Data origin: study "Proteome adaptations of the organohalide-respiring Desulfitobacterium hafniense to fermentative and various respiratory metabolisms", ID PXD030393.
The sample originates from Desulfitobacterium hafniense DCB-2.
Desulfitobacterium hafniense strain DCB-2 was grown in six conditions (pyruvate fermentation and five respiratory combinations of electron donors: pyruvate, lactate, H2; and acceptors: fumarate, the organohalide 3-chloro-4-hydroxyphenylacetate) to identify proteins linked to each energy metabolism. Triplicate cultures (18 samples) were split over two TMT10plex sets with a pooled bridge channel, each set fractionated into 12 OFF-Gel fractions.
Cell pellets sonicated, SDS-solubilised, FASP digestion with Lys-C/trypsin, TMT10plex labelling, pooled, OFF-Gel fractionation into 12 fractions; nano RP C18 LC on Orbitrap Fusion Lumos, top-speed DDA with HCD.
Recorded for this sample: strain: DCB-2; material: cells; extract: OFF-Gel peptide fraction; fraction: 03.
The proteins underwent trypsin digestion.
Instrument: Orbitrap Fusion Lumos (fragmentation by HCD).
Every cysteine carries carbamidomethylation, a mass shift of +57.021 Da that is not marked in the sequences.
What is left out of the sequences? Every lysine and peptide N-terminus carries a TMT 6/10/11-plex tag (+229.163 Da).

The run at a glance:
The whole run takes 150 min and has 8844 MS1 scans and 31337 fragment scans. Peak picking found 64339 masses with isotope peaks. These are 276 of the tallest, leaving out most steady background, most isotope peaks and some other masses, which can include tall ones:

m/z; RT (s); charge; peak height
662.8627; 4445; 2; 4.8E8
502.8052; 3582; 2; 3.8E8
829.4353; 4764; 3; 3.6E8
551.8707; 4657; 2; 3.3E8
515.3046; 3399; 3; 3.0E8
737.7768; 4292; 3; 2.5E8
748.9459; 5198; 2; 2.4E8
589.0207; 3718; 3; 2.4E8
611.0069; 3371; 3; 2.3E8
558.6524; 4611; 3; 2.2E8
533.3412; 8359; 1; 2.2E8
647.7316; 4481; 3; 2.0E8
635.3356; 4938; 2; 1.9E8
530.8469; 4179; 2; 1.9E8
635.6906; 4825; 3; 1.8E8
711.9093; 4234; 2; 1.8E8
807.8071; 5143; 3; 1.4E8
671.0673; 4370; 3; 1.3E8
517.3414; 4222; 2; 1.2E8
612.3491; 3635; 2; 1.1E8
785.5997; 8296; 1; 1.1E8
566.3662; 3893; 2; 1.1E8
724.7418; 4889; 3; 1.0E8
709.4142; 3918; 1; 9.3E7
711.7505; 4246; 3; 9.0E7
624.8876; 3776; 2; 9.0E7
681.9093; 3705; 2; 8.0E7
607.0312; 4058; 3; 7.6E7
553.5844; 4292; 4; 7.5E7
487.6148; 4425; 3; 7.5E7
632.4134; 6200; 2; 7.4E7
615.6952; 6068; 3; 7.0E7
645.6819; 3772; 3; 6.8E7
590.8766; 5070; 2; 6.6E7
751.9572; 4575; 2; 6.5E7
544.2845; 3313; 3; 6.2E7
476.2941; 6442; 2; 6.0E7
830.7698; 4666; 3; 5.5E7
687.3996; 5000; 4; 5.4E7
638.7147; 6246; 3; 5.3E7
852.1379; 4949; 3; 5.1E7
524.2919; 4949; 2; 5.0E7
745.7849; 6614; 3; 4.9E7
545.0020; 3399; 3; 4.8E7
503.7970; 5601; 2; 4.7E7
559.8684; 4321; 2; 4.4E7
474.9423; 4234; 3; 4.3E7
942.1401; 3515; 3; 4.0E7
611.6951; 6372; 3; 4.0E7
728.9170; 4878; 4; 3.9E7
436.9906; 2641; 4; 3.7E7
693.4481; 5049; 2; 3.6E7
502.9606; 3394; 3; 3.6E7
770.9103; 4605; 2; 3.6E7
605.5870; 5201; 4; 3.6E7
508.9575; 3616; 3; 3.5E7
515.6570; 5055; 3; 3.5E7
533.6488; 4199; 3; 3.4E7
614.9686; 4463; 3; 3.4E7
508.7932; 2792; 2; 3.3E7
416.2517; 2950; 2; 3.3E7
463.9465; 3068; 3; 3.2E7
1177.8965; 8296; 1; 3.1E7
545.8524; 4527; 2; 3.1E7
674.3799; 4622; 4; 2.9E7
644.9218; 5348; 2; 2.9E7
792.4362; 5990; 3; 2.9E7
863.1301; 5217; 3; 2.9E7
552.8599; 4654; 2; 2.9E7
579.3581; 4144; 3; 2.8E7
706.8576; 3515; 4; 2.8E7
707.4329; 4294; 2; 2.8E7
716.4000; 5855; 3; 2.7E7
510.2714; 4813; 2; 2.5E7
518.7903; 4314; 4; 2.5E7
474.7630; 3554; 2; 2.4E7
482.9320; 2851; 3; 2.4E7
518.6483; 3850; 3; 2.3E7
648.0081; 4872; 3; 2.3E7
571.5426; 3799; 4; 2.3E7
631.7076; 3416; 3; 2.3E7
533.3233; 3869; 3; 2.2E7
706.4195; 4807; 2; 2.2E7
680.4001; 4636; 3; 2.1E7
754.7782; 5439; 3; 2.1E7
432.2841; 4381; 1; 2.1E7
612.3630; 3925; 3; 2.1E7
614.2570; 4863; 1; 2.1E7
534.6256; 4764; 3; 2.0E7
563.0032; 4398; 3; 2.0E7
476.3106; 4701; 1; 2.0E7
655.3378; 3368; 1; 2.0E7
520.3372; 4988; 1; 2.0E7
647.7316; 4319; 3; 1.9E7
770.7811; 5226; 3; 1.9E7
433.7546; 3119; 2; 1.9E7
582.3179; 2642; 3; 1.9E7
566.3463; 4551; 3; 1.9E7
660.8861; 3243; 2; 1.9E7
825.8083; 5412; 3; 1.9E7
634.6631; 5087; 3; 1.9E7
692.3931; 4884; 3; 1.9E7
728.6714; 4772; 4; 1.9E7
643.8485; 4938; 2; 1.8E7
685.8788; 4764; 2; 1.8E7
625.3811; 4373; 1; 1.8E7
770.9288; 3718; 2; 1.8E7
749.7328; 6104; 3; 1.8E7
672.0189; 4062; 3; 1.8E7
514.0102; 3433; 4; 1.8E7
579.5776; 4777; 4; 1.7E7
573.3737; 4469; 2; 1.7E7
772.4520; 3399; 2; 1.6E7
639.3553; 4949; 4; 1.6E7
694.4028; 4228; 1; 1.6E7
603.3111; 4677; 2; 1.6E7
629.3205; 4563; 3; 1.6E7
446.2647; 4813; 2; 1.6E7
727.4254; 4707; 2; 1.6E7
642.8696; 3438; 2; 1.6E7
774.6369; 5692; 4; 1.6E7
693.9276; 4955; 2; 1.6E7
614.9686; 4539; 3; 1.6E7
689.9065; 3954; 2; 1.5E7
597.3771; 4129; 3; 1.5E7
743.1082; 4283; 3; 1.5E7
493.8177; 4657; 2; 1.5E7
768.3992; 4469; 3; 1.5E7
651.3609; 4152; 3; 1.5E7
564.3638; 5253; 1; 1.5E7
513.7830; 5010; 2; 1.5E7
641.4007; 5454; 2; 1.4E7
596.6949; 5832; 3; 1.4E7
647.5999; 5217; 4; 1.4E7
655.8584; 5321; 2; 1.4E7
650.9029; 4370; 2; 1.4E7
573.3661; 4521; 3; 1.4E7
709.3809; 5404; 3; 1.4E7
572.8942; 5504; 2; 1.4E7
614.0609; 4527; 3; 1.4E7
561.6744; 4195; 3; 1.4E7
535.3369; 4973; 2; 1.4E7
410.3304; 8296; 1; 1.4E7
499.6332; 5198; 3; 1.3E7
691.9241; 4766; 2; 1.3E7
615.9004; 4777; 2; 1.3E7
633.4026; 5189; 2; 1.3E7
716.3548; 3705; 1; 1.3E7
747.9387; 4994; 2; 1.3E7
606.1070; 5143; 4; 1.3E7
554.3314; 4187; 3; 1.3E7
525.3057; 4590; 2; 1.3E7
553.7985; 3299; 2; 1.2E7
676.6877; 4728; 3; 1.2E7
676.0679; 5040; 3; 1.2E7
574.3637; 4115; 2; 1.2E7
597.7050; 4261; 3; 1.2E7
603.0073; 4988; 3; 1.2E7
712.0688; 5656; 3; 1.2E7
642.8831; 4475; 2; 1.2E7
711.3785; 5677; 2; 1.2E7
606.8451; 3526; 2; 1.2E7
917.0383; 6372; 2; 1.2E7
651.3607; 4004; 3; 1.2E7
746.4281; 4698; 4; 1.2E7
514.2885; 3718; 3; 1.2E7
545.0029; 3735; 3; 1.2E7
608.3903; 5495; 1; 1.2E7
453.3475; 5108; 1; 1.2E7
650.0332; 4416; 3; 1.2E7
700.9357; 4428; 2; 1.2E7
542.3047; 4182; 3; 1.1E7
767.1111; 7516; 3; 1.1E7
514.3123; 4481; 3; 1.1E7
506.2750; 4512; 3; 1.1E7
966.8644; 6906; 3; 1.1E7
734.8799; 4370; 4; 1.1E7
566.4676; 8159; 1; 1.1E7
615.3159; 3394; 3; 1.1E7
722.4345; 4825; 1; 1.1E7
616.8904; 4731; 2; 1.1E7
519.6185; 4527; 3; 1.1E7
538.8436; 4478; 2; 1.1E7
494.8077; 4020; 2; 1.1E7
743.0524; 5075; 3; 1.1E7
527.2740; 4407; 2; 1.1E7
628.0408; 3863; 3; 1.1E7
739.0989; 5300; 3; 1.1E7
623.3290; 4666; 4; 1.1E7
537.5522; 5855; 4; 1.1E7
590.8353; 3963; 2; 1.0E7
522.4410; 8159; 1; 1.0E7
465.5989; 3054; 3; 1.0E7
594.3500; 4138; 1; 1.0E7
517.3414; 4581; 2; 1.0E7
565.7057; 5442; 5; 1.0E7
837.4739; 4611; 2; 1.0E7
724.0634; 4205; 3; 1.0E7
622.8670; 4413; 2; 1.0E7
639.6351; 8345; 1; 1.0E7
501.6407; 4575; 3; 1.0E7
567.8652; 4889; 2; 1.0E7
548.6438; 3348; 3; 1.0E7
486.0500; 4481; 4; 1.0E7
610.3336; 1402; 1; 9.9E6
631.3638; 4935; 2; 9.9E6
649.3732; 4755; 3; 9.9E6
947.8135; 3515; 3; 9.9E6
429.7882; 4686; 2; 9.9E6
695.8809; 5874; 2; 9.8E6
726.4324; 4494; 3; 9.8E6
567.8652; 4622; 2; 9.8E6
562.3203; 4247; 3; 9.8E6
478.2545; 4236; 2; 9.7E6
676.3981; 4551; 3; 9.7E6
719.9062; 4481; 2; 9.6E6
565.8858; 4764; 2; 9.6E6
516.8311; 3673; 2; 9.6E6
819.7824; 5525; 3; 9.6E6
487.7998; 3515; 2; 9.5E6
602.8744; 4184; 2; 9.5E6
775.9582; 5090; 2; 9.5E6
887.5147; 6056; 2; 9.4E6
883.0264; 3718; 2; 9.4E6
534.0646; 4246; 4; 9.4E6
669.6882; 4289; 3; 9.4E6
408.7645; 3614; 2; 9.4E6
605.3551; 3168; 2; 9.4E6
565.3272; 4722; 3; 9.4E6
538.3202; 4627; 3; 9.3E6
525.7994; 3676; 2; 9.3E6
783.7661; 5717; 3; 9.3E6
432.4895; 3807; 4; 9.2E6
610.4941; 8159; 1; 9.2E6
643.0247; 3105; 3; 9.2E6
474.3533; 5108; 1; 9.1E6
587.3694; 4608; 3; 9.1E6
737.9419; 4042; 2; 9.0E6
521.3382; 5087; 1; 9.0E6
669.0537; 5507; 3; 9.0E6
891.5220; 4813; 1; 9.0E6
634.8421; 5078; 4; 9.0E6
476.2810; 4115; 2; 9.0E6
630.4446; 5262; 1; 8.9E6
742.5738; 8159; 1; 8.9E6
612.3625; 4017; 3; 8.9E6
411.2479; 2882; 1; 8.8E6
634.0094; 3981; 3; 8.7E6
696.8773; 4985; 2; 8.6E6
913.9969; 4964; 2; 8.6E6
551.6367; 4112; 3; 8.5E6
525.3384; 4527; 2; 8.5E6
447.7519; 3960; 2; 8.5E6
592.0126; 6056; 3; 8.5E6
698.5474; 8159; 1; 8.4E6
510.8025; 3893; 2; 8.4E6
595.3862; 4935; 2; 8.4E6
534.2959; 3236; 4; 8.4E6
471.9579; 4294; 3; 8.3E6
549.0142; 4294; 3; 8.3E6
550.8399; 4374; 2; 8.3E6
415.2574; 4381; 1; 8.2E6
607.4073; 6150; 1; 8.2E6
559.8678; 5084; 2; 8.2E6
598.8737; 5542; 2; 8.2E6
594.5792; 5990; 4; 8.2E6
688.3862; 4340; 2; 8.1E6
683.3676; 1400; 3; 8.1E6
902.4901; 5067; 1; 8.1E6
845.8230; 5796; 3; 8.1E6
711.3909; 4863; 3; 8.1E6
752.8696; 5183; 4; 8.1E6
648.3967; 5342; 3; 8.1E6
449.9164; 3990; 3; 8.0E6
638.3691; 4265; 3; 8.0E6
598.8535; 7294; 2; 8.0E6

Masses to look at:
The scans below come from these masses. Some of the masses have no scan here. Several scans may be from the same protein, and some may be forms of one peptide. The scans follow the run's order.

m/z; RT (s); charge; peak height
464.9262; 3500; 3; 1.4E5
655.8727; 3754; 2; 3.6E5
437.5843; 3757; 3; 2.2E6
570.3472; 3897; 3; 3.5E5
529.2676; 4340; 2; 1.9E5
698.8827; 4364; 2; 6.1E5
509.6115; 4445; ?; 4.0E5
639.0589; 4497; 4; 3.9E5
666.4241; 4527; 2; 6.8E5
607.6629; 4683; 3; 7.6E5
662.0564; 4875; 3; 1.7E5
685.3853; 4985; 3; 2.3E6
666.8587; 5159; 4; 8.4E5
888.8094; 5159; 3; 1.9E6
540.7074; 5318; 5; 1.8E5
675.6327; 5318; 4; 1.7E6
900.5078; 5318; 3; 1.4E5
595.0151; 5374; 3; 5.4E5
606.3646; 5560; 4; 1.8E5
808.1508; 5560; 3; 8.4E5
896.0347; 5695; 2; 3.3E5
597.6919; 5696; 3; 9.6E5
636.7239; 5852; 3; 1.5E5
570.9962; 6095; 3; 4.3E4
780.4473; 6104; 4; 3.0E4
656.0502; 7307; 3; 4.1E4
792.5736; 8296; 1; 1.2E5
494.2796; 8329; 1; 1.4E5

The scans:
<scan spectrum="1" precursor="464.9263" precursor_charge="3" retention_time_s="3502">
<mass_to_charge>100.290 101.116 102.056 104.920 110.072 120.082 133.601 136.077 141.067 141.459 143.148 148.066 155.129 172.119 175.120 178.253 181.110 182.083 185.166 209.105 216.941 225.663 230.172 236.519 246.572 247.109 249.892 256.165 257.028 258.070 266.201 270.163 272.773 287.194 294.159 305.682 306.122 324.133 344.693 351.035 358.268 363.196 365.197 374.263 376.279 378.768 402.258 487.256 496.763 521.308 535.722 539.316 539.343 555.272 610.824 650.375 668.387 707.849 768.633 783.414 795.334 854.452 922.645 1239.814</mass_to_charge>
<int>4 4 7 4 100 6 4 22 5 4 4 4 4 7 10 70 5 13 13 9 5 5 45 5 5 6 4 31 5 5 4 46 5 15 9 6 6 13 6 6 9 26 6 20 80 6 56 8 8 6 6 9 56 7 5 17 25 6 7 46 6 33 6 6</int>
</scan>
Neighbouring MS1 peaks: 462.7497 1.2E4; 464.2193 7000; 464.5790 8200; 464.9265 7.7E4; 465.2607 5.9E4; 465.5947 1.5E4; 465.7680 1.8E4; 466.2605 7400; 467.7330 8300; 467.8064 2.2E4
Fragment matches: no assignments
Matches: unidentified

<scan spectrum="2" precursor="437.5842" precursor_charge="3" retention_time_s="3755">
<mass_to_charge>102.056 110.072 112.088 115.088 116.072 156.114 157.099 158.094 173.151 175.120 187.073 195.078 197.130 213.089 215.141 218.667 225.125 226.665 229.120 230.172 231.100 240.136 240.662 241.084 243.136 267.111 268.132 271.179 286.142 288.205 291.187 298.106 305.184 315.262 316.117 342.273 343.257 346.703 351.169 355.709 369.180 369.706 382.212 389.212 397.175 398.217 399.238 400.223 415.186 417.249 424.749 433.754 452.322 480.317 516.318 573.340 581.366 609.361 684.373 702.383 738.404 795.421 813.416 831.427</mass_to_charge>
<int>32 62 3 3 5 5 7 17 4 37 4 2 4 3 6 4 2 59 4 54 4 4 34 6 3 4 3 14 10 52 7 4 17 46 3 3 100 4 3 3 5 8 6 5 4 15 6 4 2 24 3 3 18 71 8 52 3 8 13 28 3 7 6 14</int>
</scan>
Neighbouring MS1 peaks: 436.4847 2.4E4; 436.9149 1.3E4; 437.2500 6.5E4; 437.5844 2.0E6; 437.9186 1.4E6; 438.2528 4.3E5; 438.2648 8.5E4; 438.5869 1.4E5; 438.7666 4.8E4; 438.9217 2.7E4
Fragment matches: 175.120 (y1) | 288.205 (y2) | 417.249 (y3) | 516.318 (y4) | 573.340 (y5) | 702.383 (y6) | 831.427 (y7) | 343.257 (b1) | 480.317 (b2) | 240.662 (b2^2) | 609.361 (b3) | 305.184 (b3^2) | 738.404 (b4) | 369.706 (b4^2) | 795.421 (b5) | 398.217 (b5^2) | 158.094 (y1-17) | 271.179 (y2-17) | 399.238 (y3-18) | 400.223 (y3-17) | 684.373 (y6-18) | 813.416 (y7-18) | 389.212 (b5-18^2) | 315.262 (a1) | 452.322 (a2) | 581.366 (a3) | 157.099 (GV internal) | 187.073 (EG internal) | 215.141 (EL-28 internal) | 225.125 (EL-18 internal) | 229.120 (VE internal) | 243.136 (EL internal) | 267.111 (HE internal) | 268.132 (EGV-18 internal) | 286.142 (EGV internal) | 298.106 (EEG-18 internal) | 316.117 (EEG internal) | 415.186 (EEGV internal) | 102.056 (imm. E) | 110.072 (imm. H) | 112.088 (imm. R-17) | 230.172 (intact tag)
Matches: {"IHEEGVELR": "99%"}
Source protein: Ferredoxin (Dhaf_4322, B8FUQ7)

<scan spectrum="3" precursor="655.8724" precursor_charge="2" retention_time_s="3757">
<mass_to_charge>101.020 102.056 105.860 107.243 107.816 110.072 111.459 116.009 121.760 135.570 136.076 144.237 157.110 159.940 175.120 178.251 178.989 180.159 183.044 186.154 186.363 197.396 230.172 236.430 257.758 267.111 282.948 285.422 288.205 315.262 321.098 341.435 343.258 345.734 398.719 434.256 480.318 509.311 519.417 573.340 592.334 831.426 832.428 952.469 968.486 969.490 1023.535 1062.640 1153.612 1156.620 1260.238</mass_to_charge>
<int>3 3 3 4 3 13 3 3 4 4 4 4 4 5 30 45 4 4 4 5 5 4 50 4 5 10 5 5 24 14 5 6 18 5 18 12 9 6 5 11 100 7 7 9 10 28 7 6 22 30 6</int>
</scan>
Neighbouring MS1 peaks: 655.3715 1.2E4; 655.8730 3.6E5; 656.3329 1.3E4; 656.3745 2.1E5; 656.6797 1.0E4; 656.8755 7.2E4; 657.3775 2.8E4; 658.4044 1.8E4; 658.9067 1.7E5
The same neutral mass as scan 2, in a different charge state and at about the same time. Shared peaks include that scan's b1, b2, y1, y2, y5 and y7.
Fragment matches: 175.120 (y1) | 288.205 (y2) | 573.340 (y5) | 831.426 (y7) | 968.486 (y8) | 343.258 (b1) | 480.318 (b2) | 1023.535 (b7) | 157.110 (y1-18) | 315.262 (a1) | 102.056 (imm. E) | 110.072 (imm. H) | 230.172 (intact tag) | 832.428 (y7 iso1)
Matches: {"IHEEGVELR": "98%"}
Source protein: Ferredoxin (Dhaf_4322, B8FUQ7)

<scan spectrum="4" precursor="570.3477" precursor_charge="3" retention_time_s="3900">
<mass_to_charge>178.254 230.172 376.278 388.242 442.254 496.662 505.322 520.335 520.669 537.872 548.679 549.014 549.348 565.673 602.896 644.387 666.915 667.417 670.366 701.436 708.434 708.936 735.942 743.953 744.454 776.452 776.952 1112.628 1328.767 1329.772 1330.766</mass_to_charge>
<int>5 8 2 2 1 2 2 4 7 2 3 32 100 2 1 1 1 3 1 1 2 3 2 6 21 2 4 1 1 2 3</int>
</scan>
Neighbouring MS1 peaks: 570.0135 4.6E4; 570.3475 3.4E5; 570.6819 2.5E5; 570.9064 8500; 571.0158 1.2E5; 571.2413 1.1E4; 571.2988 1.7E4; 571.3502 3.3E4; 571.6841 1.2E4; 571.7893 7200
Fragment matches: 376.278 (y1) | 505.322 (y2) | 537.872 (y5^2) | 666.915 (y7^2) | 230.172 (intact tag)
Matches: {"M(+15.99)EEVIKEK": "90%"}
Source protein: Tryptophanase (tnaA, Q24Q61)

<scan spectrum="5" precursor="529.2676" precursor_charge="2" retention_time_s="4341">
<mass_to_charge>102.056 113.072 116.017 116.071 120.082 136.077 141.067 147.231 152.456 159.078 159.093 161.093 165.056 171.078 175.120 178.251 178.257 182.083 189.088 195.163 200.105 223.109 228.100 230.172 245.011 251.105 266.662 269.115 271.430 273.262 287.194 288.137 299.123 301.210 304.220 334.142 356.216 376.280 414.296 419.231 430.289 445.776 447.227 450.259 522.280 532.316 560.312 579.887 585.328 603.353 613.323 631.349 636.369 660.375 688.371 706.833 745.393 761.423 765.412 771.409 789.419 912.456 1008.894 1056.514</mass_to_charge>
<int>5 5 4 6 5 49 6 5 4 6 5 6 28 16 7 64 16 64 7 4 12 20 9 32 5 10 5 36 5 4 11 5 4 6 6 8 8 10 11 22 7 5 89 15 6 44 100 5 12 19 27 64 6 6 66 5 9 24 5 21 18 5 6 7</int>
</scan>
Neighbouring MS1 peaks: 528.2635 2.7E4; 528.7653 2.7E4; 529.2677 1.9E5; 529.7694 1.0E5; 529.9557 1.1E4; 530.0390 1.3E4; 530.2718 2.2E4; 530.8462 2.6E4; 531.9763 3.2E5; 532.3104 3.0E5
Fragment matches: 182.083 (y1) | 269.115 (y2) | 287.194 (b1) | 447.227 (b2) | 560.312 (b3) | 631.349 (b4) | 688.371 (b5) | 789.419 (b6) | 251.105 (y2-18) | 771.409 (b6-18) | 419.231 (a2) | 532.316 (a3) | 603.353 (a4) | 660.375 (a5) | 761.423 (a6) | 141.067 (GT-18 internal) | 159.078 (GT internal) | 161.093 (TS-28 internal) | 171.078 (TS-18 internal) | 189.088 (TS internal) | 136.077 (imm. Y) | 230.172 (intact tag)
Matches: {"GCLAGTSY": "99%"}
Source protein: Radical SAM domain protein (Dhaf_3350, B8G2L8)

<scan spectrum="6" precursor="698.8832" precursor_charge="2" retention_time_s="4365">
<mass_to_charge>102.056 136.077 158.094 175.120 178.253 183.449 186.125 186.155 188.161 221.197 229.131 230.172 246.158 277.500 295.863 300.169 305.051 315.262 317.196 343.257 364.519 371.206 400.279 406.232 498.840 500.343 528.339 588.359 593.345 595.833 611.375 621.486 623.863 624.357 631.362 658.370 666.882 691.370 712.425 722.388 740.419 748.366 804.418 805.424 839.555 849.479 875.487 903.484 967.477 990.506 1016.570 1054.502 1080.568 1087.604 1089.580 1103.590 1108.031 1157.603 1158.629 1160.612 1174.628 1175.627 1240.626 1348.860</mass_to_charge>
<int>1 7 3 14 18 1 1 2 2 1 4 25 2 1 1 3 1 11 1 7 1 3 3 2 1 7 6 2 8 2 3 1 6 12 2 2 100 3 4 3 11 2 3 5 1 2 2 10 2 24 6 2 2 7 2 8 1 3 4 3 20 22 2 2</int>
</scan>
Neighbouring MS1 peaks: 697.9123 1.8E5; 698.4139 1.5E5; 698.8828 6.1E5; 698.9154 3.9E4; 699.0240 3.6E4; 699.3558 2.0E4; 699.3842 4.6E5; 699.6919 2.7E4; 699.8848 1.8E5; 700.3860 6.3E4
Fragment matches: 175.120 (y1) | 246.158 (y2) | 317.196 (y3) | 593.345 (y5) | 722.388 (y6) | 1054.502 (y9) | 343.257 (b1) | 400.279 (b2) | 528.339 (b3) | 804.418 (b5) | 967.477 (b6) | 1080.568 (b7) | 158.094 (y1-17) | 229.131 (y2-17) | 300.169 (y3-17) | 805.424 (y7-64) | 990.506 (y9-64) | 611.375 (b4-64) | 740.419 (b5-64) | 903.484 (b6-64) | 1016.570 (b7-64) | 1087.604 (b8-64) | 315.262 (a1) | 500.343 (a3) | 666.882 (precursor-64^2) | 102.056 (imm. E) | 136.077 (imm. Y) | 230.172 (intact tag)
Matches: {"IGQM(+15.99)EYLAAR": "99%"}
Source protein: Tryptophanase (tnaA, Q24Q61)

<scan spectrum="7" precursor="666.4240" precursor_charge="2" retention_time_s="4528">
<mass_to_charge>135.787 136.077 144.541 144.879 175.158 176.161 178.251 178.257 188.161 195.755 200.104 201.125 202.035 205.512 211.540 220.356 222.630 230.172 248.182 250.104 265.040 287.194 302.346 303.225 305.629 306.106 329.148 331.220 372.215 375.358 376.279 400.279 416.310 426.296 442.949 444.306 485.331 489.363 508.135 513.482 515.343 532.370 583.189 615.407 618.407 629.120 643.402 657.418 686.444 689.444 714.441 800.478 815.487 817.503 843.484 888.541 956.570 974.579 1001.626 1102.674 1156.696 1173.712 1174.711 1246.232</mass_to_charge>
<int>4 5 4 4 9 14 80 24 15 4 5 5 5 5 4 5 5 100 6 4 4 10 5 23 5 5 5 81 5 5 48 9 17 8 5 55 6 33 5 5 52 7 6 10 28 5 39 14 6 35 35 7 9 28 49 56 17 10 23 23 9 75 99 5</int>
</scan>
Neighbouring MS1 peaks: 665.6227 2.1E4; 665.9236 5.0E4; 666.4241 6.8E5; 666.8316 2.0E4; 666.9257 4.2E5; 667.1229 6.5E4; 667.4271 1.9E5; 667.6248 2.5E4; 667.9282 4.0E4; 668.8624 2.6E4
Fragment matches: 376.279 (y1) | 489.363 (y2) | 618.407 (y3) | 689.444 (y4) | 817.503 (y5) | 888.541 (y6) | 1001.626 (y7) | 331.220 (b1) | 444.306 (b2) | 515.343 (b3) | 643.402 (b4) | 714.441 (b5) | 843.484 (b6) | 956.570 (b7) | 800.478 (y5-17) | 426.296 (b2-18) | 303.225 (a1) | 416.310 (a2) | 615.407 (a4) | 686.444 (a5) | 815.487 (a6) | 657.418 (precursor-18^2) | 200.104 (AQ internal) | 329.148 (QAE internal) | 230.172 (intact tag)
Matches: {"TIAQAELK": "99%"}
Source protein: FMN-binding domain protein (Dhaf_0738, B8FW16)

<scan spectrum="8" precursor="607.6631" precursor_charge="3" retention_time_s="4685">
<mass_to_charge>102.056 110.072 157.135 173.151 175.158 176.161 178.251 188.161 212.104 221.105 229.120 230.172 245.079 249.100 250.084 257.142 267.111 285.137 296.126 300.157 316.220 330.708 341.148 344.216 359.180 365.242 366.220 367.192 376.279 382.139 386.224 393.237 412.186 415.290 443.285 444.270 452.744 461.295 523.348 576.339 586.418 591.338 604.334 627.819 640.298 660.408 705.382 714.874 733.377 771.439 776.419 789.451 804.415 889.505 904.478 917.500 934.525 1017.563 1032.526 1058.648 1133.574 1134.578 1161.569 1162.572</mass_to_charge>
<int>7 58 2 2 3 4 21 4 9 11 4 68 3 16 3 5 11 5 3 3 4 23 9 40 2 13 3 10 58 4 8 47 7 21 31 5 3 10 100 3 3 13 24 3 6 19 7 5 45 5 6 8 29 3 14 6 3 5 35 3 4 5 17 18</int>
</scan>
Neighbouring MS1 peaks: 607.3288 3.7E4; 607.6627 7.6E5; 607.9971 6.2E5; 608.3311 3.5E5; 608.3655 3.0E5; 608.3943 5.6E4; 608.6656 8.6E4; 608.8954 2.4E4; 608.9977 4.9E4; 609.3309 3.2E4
Fragment matches: 376.279 (y1) | 523.348 (y2) | 660.408 (y3) | 330.708 (y3^2) | 789.451 (y4) | 904.478 (y5) | 452.744 (y5^2) | 1017.563 (y6) | 714.874 (y10^2) | 393.237 (b1) | 604.334 (b3) | 733.377 (b4) | 804.415 (b5) | 917.500 (b6) | 1032.526 (b7) | 1161.569 (b8) | 771.439 (y4-18) | 386.224 (y4-18^2) | 365.242 (a1) | 576.339 (a3) | 705.382 (a4) | 776.419 (a5) | 889.505 (a6) | 1133.574 (a8) | 212.104 (PN internal) | 229.120 (LD internal) | 245.079 (DE internal) | 249.100 (EH-18 internal) | 257.142 (HF-28 internal) | 267.111 (EH internal) | 285.137 (HF internal) | 300.157 (ALD internal) | 341.148 (PNE internal) | 382.139 (DEH internal) | 412.186 (PNEA internal) | 640.298 (PNEALD internal) | 102.056 (imm. E) | 110.072 (imm. H) | 230.172 (intact tag) | 1134.578 (a8 iso1) | 1162.572 (b8 iso1)
Matches: {"YPNEALDEHFK": "99%"}
Source protein: 3-demethylubiquinone-9 3-methyltransferase (Dhaf_1593, B8FPB7)

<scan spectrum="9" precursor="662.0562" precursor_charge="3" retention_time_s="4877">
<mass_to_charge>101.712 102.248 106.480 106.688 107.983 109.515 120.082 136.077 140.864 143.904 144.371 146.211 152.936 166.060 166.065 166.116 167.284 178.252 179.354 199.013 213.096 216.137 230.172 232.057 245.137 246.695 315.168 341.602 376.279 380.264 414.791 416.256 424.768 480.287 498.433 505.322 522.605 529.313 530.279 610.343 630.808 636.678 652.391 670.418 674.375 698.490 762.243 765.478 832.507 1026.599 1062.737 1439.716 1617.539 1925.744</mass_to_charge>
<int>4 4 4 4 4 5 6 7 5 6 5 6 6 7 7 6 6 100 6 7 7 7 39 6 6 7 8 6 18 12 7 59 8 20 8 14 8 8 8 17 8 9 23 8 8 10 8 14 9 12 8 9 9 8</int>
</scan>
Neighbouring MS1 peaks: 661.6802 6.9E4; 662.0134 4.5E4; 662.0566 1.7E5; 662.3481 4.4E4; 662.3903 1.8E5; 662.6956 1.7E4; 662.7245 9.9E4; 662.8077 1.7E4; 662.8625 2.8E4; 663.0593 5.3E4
Fragment matches: 376.279 (y1) | 505.322 (y2) | 652.391 (y3) | 765.478 (y4) | 416.256 (b3^2) | 480.287 (b4^2) | 610.343 (b6^2) | 120.082 (imm. F) | 136.077 (imm. Y) | 230.172 (intact tag)
Matches: {"KEDQPYIFEK": "99%"}
Source protein: histidine kinase (Dhaf_4693, B8FXT8)

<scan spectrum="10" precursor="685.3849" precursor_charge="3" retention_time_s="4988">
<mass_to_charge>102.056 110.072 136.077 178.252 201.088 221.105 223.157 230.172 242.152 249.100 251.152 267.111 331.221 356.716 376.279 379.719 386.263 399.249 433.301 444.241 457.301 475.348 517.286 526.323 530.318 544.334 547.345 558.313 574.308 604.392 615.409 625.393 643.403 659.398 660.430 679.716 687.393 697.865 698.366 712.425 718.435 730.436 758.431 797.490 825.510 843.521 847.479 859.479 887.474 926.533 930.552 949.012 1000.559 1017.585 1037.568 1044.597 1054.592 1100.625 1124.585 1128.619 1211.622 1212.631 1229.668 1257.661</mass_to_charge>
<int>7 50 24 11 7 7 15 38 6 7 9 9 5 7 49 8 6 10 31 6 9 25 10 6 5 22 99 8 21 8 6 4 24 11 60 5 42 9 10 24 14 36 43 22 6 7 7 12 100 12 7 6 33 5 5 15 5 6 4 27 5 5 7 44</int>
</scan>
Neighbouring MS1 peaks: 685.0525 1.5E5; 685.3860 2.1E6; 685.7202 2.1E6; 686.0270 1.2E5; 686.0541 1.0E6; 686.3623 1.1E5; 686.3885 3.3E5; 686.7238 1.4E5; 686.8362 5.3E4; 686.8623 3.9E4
Fragment matches: 376.279 (y1) | 433.301 (y2) | 547.345 (y3) | 660.430 (y4) | 797.490 (y5) | 399.249 (y5^2) | 926.533 (y6) | 1054.592 (y7) | 331.221 (b1) | 517.286 (b3) | 574.308 (b4) | 687.393 (b5) | 758.431 (b6) | 887.474 (b7) | 1000.559 (b8) | 1128.619 (b9) | 1257.661 (b10) | 697.865 (b11^2) | 530.318 (y3-17) | 643.403 (y4-17) | 1037.568 (y7-17) | 659.398 (a5) | 730.436 (a6) | 859.479 (a7) | 1100.625 (a9) | 1229.668 (a10) | 679.716 (precursor-17^3) | 201.088 (AE internal) | 223.157 (HI-28 internal) | 242.152 (LQ internal) | 249.100 (EH-18 internal) | 251.152 (HI internal) | 267.111 (EH internal) | 102.056 (imm. E) | 110.072 (imm. H) | 230.172 (intact tag) | 698.366 (b11^2 iso1)
Matches: {"TGEGLAELQEHINGK": "99%"}
Source protein: Small ribosomal subunit biogenesis GTPase RsgA (rsgA, B8FS71)

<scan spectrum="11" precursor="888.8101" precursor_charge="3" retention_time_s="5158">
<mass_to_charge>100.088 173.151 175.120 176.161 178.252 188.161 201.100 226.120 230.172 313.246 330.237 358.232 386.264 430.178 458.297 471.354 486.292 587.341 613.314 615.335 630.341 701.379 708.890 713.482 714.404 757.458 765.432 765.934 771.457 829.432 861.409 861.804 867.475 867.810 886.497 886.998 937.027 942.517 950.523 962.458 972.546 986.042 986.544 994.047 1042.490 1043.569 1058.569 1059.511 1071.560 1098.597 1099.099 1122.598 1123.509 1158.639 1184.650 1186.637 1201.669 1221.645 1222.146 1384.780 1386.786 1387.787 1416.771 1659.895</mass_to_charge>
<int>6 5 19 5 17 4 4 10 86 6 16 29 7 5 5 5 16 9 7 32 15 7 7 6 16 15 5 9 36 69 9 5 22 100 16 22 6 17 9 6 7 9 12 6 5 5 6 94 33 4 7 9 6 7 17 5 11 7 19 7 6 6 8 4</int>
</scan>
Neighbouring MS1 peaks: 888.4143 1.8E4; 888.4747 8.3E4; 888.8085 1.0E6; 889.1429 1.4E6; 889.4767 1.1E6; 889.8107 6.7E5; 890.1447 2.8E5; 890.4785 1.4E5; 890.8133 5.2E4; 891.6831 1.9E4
Fragment matches: 175.120 (y1) | 1123.509 (y9) | 358.232 (b1) | 486.292 (b2) | 615.335 (b3) | 714.404 (b4) | 829.432 (b5) | 942.517 (b6) | 1071.560 (b7) | 1184.650 (b8) | 771.457 (b9^2) | 950.523 (b12^2) | 986.042 (b13^2) | 1098.597 (b15^2) | 630.341 (y5-64) | 701.379 (y6-64) | 861.409 (y7-64) | 962.458 (y8-64) | 1059.511 (y9-64) | 1416.771 (y10-64) | 330.237 (a1) | 458.297 (a2) | 587.341 (a3) | 1043.569 (a7) | 867.475 (precursor-64^3) | 430.178 (PTCA internal) | 713.482 (IELK internal) | 230.172 (intact tag) | 986.544 (b13^2 iso1) | 1099.099 (b15^2 iso1)
Matches: {"QQEVDIELKPTCAPQFM(+15.99)R": "99%"}
Source protein: Radical SAM domain protein (Dhaf_3350, B8G2L8)

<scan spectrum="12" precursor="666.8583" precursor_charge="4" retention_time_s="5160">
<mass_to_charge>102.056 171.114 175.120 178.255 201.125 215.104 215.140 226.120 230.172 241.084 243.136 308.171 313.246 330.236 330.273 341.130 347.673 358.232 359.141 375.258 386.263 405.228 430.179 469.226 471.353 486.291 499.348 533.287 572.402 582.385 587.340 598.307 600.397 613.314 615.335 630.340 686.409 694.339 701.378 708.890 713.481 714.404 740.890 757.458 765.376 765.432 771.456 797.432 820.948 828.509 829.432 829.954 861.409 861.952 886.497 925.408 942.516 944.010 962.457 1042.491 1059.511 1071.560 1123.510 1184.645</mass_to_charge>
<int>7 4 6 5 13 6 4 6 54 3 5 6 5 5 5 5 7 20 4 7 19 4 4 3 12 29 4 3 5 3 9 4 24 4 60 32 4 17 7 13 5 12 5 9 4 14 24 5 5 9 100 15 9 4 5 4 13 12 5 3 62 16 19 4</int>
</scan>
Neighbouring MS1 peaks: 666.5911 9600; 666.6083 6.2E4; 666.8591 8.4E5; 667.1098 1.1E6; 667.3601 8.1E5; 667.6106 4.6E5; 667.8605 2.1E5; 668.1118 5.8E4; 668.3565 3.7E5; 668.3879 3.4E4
Same neutral mass as scan 11, in a different charge state and at about the same time. The peaks in common include scan 11's b4, b5, b6, b7, b8, b9^2, y1 and y9.
Fragment matches: 175.120 (y1) | 469.226 (y3) | 694.339 (y5) | 347.673 (y5^2) | 765.376 (y6) | 925.408 (y7) | 1123.510 (y9) | 740.890 (y10^2) | 797.432 (y11^2) | 861.952 (y12^2) | 358.232 (b1) | 486.291 (b2) | 615.335 (b3) | 714.404 (b4) | 829.432 (b5) | 942.516 (b6) | 1071.560 (b7) | 1184.645 (b8) | 771.456 (b9^2) | 405.228 (y3-64) | 533.287 (y4-64) | 630.340 (y5-64) | 701.378 (y6-64) | 861.409 (y7-64) | 962.457 (y8-64) | 1059.511 (y9-64) | 708.890 (y10-64^2) | 765.432 (y11-64^2) | 829.954 (y12-64^2) | 598.307 (b3-17) | 330.236 (a1) | 587.340 (a3) | 686.409 (a4) | 215.104 (VD internal) | 215.140 (IE-28 internal) | 226.120 (PQ internal) | 243.136 (IE internal) | 341.130 (PTC-18 internal) | 359.141 (PTC internal) | 430.179 (PTCA internal) | 471.353 (LK internal) | 582.385 (ELK-18 internal) | 600.397 (ELK internal) | 713.481 (IELK internal) | 102.056 (imm. E) | 230.172 (intact tag)
Matches: {"QQEVDIELKPTCAPQFM(+15.99)R": "99%"}
Source protein: Radical SAM domain protein (Dhaf_3350, B8G2L8)

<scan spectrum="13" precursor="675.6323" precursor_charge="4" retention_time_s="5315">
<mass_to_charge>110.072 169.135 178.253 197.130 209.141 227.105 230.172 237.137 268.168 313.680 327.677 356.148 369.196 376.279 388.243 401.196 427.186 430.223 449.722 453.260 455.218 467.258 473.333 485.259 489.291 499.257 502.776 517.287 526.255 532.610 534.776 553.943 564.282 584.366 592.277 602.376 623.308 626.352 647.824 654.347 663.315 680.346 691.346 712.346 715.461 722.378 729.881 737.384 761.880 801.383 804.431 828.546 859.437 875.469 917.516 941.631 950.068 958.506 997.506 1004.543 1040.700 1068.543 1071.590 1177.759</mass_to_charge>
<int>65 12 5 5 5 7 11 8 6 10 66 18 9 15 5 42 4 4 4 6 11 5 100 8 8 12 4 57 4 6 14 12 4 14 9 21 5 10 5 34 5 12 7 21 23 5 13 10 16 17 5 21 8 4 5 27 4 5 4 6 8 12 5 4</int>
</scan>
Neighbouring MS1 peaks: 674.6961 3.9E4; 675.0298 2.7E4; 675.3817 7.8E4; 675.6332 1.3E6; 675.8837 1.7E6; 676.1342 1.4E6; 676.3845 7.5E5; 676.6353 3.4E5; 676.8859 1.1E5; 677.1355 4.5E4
Fragment matches: 376.279 (y1) | 473.333 (y2) | 602.376 (y3) | 715.461 (y4) | 828.546 (y5) | 941.631 (y6) | 1040.700 (y7) | 1177.759 (y8) | 950.068 (y15^2) | 388.243 (b2) | 517.287 (b3) | 654.347 (b4) | 327.677 (b4^2) | 801.383 (b5) | 401.196 (b5^2) | 449.722 (b6^2) | 997.506 (b7) | 499.257 (b7^2) | 1068.543 (b8) | 534.776 (b8^2) | 647.824 (b10^2) | 712.346 (b11^2) | 761.880 (b12^2) | 553.943 (b13^3) | 584.366 (y3-18) | 737.384 (b5-64) | 1004.543 (b8-64) | 489.291 (a3) | 626.352 (a4) | 169.135 (PV-28 internal) | 197.130 (PV internal) | 209.141 (VH-28 internal) | 227.105 (PE internal) | 237.137 (VH internal) | 268.168 (PVA internal) | 356.148 (PEE internal) | 427.186 (APEE internal) | 455.218 (PEEV internal) | 592.277 (PEEVH internal) | 623.308 (PVAPEE internal) | 691.346 (PEEVHV internal) | 110.072 (imm. H) | 230.172 (intact tag)
Matches: {"GTEHM(+15.99)PVAPEEVHVLLIEPK": "99%"}
Source protein: Cupin 2 conserved barrel domain protein (Dhaf_4683, B8FXS9)

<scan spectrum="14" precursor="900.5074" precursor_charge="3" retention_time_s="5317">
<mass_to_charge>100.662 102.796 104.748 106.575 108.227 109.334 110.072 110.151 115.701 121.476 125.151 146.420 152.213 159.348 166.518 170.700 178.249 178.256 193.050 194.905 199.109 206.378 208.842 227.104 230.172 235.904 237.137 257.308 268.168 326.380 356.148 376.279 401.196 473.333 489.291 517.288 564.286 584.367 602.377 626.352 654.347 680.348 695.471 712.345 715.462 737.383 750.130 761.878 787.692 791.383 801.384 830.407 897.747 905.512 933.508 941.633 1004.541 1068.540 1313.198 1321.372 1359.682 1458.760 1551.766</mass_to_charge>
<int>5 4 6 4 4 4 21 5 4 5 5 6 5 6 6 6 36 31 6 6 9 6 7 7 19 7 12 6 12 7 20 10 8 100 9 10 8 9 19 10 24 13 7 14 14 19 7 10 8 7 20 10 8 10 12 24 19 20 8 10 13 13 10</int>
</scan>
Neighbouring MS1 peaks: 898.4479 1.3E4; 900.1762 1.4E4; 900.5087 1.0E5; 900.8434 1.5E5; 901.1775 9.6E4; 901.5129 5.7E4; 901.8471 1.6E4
The same neutral mass as scan 13, at another charge and at about the same time. The peaks in common include scan 13's b8, b11^2, b12^2, y1, y2, y3, y4 and y6.
Fragment matches: 376.279 (y1) | 473.333 (y2) | 602.377 (y3) | 715.462 (y4) | 941.633 (y6) | 517.288 (b3) | 654.347 (b4) | 801.384 (b5) | 401.196 (b5^2) | 1068.540 (b8) | 712.345 (b11^2) | 761.878 (b12^2) | 830.407 (b13^2) | 584.367 (y3-18) | 737.383 (b5-64) | 933.508 (b7-64) | 1004.541 (b8-64) | 1359.682 (b11-64) | 1458.760 (b12-64) | 489.291 (a3) | 626.352 (a4) | 199.109 (PE-28 internal) | 227.104 (PE internal) | 237.137 (VH internal) | 268.168 (PVA internal) | 356.148 (PEE internal) | 110.072 (imm. H) | 230.172 (intact tag)
Matches: {"GTEHM(+15.99)PVAPEEVHVLLIEPK": "99%"}
Source protein: Cupin 2 conserved barrel domain protein (Dhaf_4683, B8FXS9)

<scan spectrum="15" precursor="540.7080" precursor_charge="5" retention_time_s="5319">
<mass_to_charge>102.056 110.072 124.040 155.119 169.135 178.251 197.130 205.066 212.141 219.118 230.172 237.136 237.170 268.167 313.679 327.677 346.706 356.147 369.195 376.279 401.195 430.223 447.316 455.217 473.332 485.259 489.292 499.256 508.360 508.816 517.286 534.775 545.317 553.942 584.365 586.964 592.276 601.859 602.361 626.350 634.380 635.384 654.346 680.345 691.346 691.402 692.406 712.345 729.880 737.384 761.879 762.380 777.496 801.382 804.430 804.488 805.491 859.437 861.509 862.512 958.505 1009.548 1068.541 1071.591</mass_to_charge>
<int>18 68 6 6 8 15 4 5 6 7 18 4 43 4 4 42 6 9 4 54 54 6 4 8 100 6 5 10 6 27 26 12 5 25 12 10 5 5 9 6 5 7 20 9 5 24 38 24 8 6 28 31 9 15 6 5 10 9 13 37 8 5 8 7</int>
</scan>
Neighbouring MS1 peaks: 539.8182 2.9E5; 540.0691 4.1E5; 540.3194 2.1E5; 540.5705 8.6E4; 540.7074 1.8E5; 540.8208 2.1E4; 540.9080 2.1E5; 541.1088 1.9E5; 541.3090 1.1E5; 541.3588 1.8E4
Same neutral mass as scan 14, at another charge and at about the same time. Recurring here: that scan's b4, b5, b5^2, b8, b11^2, b12^2, y1 and y2.
Fragment matches: 376.279 (y1) | 473.332 (y2) | 237.170 (y2^2) | 517.286 (b3) | 654.346 (b4) | 327.677 (b4^2) | 801.382 (b5) | 401.195 (b5^2) | 499.256 (b7^2) | 1068.541 (b8) | 534.775 (b8^2) | 712.345 (b11^2) | 761.879 (b12^2) | 553.942 (b13^3) | 586.964 (b14^3) | 584.365 (y3-18) | 737.384 (b5-64) | 489.292 (a3) | 626.350 (a4) | 169.135 (PV-28 internal) | 197.130 (PV internal) | 237.136 (VH internal) | 268.167 (PVA internal) | 356.147 (PEE internal) | 455.217 (PEEV internal) | 592.276 (PEEVH internal) | 691.346 (PEEVHV internal) | 102.056 (imm. E) | 110.072 (imm. H) | 230.172 (intact tag) | 762.380 (b12^2 iso1)
Matches: {"GTEHM(+15.99)PVAPEEVHVLLIEPK": "99%"}
Source protein: Cupin 2 conserved barrel domain protein (Dhaf_4683, B8FXS9)

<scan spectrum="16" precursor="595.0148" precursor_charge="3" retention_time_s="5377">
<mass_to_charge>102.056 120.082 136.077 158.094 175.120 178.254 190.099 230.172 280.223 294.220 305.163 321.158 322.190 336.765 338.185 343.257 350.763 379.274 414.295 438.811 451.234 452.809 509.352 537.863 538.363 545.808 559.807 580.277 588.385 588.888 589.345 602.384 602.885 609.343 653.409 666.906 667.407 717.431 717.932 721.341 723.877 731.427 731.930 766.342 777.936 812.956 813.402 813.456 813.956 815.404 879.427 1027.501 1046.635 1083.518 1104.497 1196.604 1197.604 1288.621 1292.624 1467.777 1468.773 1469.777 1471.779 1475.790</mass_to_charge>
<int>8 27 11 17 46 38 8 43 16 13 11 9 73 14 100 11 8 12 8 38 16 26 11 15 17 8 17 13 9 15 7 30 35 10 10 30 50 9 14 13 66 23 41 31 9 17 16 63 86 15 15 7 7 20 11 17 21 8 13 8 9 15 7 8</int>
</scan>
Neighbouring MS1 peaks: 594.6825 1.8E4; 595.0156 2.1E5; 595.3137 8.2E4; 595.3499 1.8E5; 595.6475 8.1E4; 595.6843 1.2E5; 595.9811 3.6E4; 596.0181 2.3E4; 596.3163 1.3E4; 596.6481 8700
Fragment matches: 175.120 (y1) | 322.190 (y2) | 451.234 (y3) | 580.277 (y4) | 766.342 (y6) | 879.427 (y7) | 1083.518 (y9) | 1196.604 (y10) | 294.220 (b1^2) | 350.763 (b2^2) | 379.274 (b3^2) | 452.809 (b4^2) | 509.352 (b5^2) | 537.863 (b6^2) | 602.384 (b7^2) | 666.906 (b8^2) | 731.427 (b9^2) | 158.094 (y1-17) | 305.163 (y2-17) | 589.345 (precursor-17^3) | 102.056 (imm. E) | 120.082 (imm. F) | 230.172 (intact tag) | 538.363 (b6^2 iso1) | 602.885 (b7^2 iso1) | 731.930 (b9^2 iso1) | 1197.604 (y10 iso1)
Matches: {"KLGFIGEEEFR": "99%"}
Source protein: Alkyl hydroperoxide reductase F subunit (Dhaf_0477, B8FTZ5)

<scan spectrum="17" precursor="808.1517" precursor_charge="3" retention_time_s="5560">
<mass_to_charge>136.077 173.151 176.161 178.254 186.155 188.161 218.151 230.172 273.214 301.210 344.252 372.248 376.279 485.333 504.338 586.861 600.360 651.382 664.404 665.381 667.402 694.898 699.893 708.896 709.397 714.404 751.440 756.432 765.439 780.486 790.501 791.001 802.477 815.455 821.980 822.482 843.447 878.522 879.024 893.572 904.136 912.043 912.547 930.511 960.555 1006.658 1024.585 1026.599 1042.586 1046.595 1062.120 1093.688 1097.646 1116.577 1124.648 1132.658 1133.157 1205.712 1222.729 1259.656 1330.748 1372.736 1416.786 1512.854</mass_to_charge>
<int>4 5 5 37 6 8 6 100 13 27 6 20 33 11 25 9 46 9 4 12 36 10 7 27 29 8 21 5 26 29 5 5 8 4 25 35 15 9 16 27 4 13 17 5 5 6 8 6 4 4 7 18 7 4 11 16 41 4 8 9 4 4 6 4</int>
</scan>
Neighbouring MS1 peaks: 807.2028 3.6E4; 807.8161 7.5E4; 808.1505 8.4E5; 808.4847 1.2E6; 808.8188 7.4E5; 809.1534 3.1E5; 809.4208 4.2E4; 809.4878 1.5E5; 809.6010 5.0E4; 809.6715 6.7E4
Fragment matches: 376.279 (y1) | 504.338 (y2) | 667.402 (y3) | 780.486 (y4) | 893.572 (y5) | 1006.658 (y6) | 1093.688 (y7) | 1222.729 (y8) | 790.501 (y9^2) | 912.043 (y11^2) | 301.210 (b1) | 372.248 (b2) | 485.333 (b3) | 600.360 (b4) | 714.404 (b5) | 843.447 (b6) | 665.381 (b8^2) | 1416.786 (b9) | 708.896 (b9^2) | 765.439 (b10^2) | 821.980 (b11^2) | 878.522 (b12^2) | 1205.712 (y8-17) | 960.555 (y12-18^2) | 699.893 (b9-18^2) | 1512.854 (b10-17) | 756.432 (b10-18^2) | 273.214 (a1) | 344.252 (a2) | 815.455 (a6) | 802.477 (precursor-17^3) | 136.077 (imm. Y) | 230.172 (intact tag) | 709.397 (b9^2 iso1) | 791.001 (y9^2 iso1) | 822.482 (b11^2 iso1) | 879.024 (b12^2 iso1) | 912.547 (y11^2 iso1)
Matches: {"AALDNEKESILLYQK": "99%"}
Source protein: Rubrerythrin (Dhaf_2304, B8FTA1)

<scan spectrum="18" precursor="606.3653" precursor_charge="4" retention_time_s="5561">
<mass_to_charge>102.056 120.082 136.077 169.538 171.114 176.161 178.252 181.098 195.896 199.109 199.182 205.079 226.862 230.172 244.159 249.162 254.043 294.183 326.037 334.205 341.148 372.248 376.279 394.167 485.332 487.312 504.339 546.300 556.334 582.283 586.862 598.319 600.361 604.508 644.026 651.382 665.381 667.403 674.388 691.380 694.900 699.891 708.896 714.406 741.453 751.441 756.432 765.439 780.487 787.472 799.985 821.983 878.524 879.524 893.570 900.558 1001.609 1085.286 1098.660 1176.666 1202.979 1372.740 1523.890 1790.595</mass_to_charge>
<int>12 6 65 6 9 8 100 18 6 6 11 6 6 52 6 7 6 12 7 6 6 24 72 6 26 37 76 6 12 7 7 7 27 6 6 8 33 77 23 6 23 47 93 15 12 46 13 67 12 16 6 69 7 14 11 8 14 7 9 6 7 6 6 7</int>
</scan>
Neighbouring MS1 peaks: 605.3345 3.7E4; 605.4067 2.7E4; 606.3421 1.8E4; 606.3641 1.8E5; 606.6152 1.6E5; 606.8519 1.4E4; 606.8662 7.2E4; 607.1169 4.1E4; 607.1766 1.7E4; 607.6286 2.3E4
Same neutral mass as scan 17, at another charge and at about the same time. Recurring here: that scan's b10^2, b11^2, b12^2, y1, y2, y3, y4 and y5.
Fragment matches: 376.279 (y1) | 504.339 (y2) | 667.403 (y3) | 334.205 (y3^2) | 780.487 (y4) | 893.570 (y5) | 372.248 (b2) | 485.332 (b3) | 600.361 (b4) | 714.406 (b5) | 665.381 (b8^2) | 708.896 (b9^2) | 765.439 (b10^2) | 821.983 (b11^2) | 878.524 (b12^2) | 487.312 (y2-17) | 244.159 (y2-17^2) | 699.891 (b9-18^2) | 756.432 (b10-18^2) | 102.056 (imm. E) | 136.077 (imm. Y) | 230.172 (intact tag)
Matches: {"AALDNEKESILLYQK": "99%"}
Source protein: Rubrerythrin (Dhaf_2304, B8FTA1)

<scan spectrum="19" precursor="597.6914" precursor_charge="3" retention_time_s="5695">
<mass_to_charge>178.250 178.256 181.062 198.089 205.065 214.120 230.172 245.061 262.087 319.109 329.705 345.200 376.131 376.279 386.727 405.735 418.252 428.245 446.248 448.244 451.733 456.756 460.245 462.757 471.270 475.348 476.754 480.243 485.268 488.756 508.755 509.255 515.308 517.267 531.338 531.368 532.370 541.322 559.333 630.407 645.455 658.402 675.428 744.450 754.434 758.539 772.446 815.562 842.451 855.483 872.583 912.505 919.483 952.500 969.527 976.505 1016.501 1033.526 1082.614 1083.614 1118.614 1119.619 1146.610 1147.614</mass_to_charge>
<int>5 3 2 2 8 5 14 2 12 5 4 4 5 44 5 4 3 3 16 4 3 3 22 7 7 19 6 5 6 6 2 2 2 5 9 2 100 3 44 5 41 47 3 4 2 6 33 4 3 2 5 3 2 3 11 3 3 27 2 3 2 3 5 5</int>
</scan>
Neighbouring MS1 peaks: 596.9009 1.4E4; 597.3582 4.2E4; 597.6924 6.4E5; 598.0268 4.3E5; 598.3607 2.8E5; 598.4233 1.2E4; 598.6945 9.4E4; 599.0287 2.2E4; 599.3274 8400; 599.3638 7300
Fragment matches: 376.279 (y1) | 475.348 (y2) | 532.370 (y3) | 645.455 (y4) | 758.539 (y5) | 815.562 (y6) | 872.583 (y7) | 345.200 (b1) | 446.248 (b2) | 559.333 (b3) | 658.402 (b4) | 772.446 (b5) | 919.483 (b6) | 976.505 (b7) | 1033.526 (b8) | 1146.610 (b9) | 541.322 (b3-18) | 754.434 (b5-18) | 855.483 (b6-64) | 912.505 (b7-64) | 969.527 (b8-64) | 1016.501 (b8-17) | 1082.614 (b9-64) | 418.252 (a2) | 531.338 (a3) | 630.407 (a4) | 744.450 (a5) | 1118.614 (a9) | 205.065 (M(+15.99)G internal) | 214.120 (VN internal) | 262.087 (NM(+15.99) internal) | 319.109 (NM(+15.99)G internal) | 376.131 (NM(+15.99)GG internal) | 230.172 (intact tag) | 1083.614 (b9-64 iso1) | 1147.614 (b9 iso1)
Matches: {"DTIVNM(+15.99)GGLLGVK": "99%"}
Source protein: Tryptophanase (tnaA, Q24Q61)

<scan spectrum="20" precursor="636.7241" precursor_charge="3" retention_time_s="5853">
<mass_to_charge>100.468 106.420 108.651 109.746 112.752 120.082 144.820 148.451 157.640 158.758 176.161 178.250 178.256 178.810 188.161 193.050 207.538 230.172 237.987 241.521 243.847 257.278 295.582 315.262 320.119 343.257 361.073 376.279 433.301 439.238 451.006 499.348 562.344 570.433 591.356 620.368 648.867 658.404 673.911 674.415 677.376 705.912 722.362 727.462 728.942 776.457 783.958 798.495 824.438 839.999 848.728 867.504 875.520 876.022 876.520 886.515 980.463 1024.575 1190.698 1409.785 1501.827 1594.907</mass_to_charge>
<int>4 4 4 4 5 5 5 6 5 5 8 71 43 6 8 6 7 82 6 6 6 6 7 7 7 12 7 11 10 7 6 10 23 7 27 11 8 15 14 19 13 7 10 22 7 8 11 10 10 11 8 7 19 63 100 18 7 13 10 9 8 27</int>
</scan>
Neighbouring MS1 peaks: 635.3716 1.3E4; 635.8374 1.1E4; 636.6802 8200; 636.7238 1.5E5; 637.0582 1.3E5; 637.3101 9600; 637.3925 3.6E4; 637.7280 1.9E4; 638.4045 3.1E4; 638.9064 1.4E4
Fragment matches: 376.279 (y1) | 433.301 (y2) | 562.344 (y3) | 677.376 (y4) | 824.438 (y5) | 591.356 (y6^2) | 648.867 (y7^2) | 343.257 (b1) | 499.348 (b3) | 727.462 (b5) | 673.911 (b8^2) | 315.262 (a1) | 120.082 (imm. F) | 230.172 (intact tag) | 674.415 (b8^2 iso1)
Matches: {"LGVLDKFDEGK": "99%"}
Source protein: Anaerobic dimethyl sulfoxide reductase, A subunit, DmsA/YnfE family (Dhaf_2563, B8FV81)

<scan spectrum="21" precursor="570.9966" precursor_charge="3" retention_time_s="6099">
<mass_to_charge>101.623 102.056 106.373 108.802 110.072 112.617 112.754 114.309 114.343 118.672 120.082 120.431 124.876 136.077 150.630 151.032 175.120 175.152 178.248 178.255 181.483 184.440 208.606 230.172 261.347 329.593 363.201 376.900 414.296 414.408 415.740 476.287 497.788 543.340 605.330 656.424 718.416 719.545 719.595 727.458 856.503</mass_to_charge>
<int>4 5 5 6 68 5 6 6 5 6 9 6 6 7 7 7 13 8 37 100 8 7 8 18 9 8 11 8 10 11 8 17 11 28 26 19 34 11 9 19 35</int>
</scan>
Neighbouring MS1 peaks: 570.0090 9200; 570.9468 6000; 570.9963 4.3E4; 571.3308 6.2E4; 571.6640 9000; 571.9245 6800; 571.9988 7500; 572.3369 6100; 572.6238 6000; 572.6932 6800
Fragment matches: 175.120 (y1) | 363.201 (y3) | 476.287 (y4) | 605.330 (y5) | 718.416 (y6) | 414.296 (b2) | 543.340 (b3) | 656.424 (b4) | 727.458 (b5) | 856.503 (b6) | 102.056 (imm. E) | 110.072 (imm. H) | 230.172 (intact tag)
Matches: {"LAELAEHLELSTR": "99%"}
Source protein: Ferredoxin (Dhaf_3310, B8G2H8)

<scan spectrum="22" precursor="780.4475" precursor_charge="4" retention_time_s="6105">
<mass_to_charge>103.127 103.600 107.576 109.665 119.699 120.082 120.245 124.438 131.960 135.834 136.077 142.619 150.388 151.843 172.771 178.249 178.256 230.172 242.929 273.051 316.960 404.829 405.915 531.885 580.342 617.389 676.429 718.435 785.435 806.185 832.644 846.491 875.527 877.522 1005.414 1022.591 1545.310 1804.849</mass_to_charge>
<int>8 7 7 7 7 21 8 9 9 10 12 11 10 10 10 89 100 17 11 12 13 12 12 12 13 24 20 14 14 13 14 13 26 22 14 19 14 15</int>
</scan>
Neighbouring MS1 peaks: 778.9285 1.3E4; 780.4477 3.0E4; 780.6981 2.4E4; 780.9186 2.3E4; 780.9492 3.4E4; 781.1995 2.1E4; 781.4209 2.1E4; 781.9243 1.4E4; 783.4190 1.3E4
Fragment matches: 617.389 (y4) | 718.435 (y5) | 846.491 (y6) | 877.522 (y12^2) | 676.429 (b4) | 875.527 (b6) | 1022.591 (b7) | 120.082 (imm. F) | 136.077 (imm. Y) | 230.172 (intact tag)
Matches: {"VIAYQAFVEDPEKNPLQTPSGK": "90%"}
Source protein: Anaerobic dimethyl sulfoxide reductase, A subunit, DmsA/YnfE family (Dhaf_2563, B8FV81)

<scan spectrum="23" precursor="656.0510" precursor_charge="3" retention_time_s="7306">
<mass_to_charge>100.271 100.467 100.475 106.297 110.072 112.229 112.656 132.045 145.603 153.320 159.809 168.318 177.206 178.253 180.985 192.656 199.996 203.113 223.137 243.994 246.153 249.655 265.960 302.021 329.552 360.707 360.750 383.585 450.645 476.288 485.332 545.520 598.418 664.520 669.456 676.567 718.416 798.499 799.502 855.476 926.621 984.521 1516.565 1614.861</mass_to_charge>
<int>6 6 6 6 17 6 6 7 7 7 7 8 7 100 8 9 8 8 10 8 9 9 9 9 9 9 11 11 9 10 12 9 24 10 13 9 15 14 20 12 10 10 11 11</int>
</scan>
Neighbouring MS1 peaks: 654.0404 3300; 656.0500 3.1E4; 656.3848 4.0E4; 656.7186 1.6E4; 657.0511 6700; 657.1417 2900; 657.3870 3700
Against scan 21, the neutral mass is about 255.16 Da heavier. Recurring here: scan 21's y4 and y6. Moved by the same mass: scan 21's b2 to 669.456 (b5 here), b3 to 798.499 (b6 here).
Fragment matches: 476.288 (y4) | 718.416 (y6) | 855.476 (y7) | 984.521 (y8) | 485.332 (b3) | 598.418 (b4) | 669.456 (b5) | 798.499 (b6) | 110.072 (imm. H)
Matches: {"AALLAELAEHLELSTR": "99%"}
Source protein: Ferredoxin (Dhaf_3310, B8G2H8)

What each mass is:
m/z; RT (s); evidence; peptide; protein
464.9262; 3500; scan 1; no label; -
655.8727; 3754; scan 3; IHEEGVELR; Ferredoxin (B8FUQ7)
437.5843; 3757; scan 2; IHEEGVELR; Ferredoxin (B8FUQ7)
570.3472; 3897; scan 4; M(+15.99)EEVIKEK; tnaA
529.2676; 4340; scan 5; GCLAGTSY; Radical SAM domain protein (B8G2L8)
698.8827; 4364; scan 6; IGQM(+15.99)EYLAAR; tnaA
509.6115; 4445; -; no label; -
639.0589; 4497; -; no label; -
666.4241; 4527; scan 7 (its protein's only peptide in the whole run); TIAQAELK; FMN-binding domain protein (B8FW16) (rests on one peptide)
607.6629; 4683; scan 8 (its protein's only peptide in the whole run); YPNEALDEHFK; 3-demethylubiquinone-9 3-methyltransferase (B8FPB7) (rests on one peptide)
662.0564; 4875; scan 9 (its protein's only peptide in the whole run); KEDQPYIFEK; histidine kinase (B8FXT8) (rests on one peptide)
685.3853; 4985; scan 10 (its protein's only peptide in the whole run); TGEGLAELQEHINGK; rsgA (rests on one peptide)
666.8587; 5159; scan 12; QQEVDIELKPTCAPQFM(+15.99)R; Radical SAM domain protein (B8G2L8)
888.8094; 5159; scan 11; QQEVDIELKPTCAPQFM(+15.99)R; Radical SAM domain protein (B8G2L8)
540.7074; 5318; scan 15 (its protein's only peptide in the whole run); GTEHM(+15.99)PVAPEEVHVLLIEPK; Cupin 2 conserved barrel domain protein (B8FXS9) (rests on one peptide)
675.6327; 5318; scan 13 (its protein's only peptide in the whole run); GTEHM(+15.99)PVAPEEVHVLLIEPK; Cupin 2 conserved barrel domain protein (B8FXS9) (rests on one peptide)
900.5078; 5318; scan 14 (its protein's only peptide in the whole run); GTEHM(+15.99)PVAPEEVHVLLIEPK; Cupin 2 conserved barrel domain protein (B8FXS9) (rests on one peptide)
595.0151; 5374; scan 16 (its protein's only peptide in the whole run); KLGFIGEEEFR; Alkyl hydroperoxide reductase F subunit (B8FTZ5) (rests on one peptide)
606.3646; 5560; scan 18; AALDNEKESILLYQK; Rubrerythrin (B8FTA1)
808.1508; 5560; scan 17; AALDNEKESILLYQK; Rubrerythrin (B8FTA1)
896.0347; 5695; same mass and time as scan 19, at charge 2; DTIVNM(+15.99)GGLLGVK; tnaA
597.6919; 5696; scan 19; DTIVNM(+15.99)GGLLGVK; tnaA
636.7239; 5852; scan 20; LGVLDKFDEGK; Anaerobic dimethyl sulfoxide reductase, A subunit, DmsA/YnfE family (B8FV81)
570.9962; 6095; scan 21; LAELAEHLELSTR; Ferredoxin (B8G2H8)
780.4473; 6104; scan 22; VIAYQAFVEDPEKNPLQTPSGK; Anaerobic dimethyl sulfoxide reductase, A subunit, DmsA/YnfE family (B8FV81)
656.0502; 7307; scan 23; AALLAELAEHLELSTR; Ferredoxin (B8G2H8)
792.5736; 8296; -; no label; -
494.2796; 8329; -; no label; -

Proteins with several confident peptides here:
- Scans 4, 6 and 19: 3 peptides of Tryptophanase (tnaA, Q24Q61). These scans cover residues 170-177, 265-277 and 328-337 of its 467 residues.
- Scans 5, 11 and 12: 2 peptides of Radical SAM domain protein (Dhaf_3350, B8G2L8). These scans cover residues 205-222 and 236-243 of its 332 residues.
- Scans 20 and 22: 2 peptides of Anaerobic dimethyl sulfoxide reductase, A subunit, DmsA/YnfE family (Dhaf_2563, B8FV81). These scans cover residues 565-575 and 614-635 of its 794 residues.
- Scans 21 and 23: 2 peptides of Ferredoxin (Dhaf_3310, B8G2H8). These scans cover residues 578-593 of its 608 residues.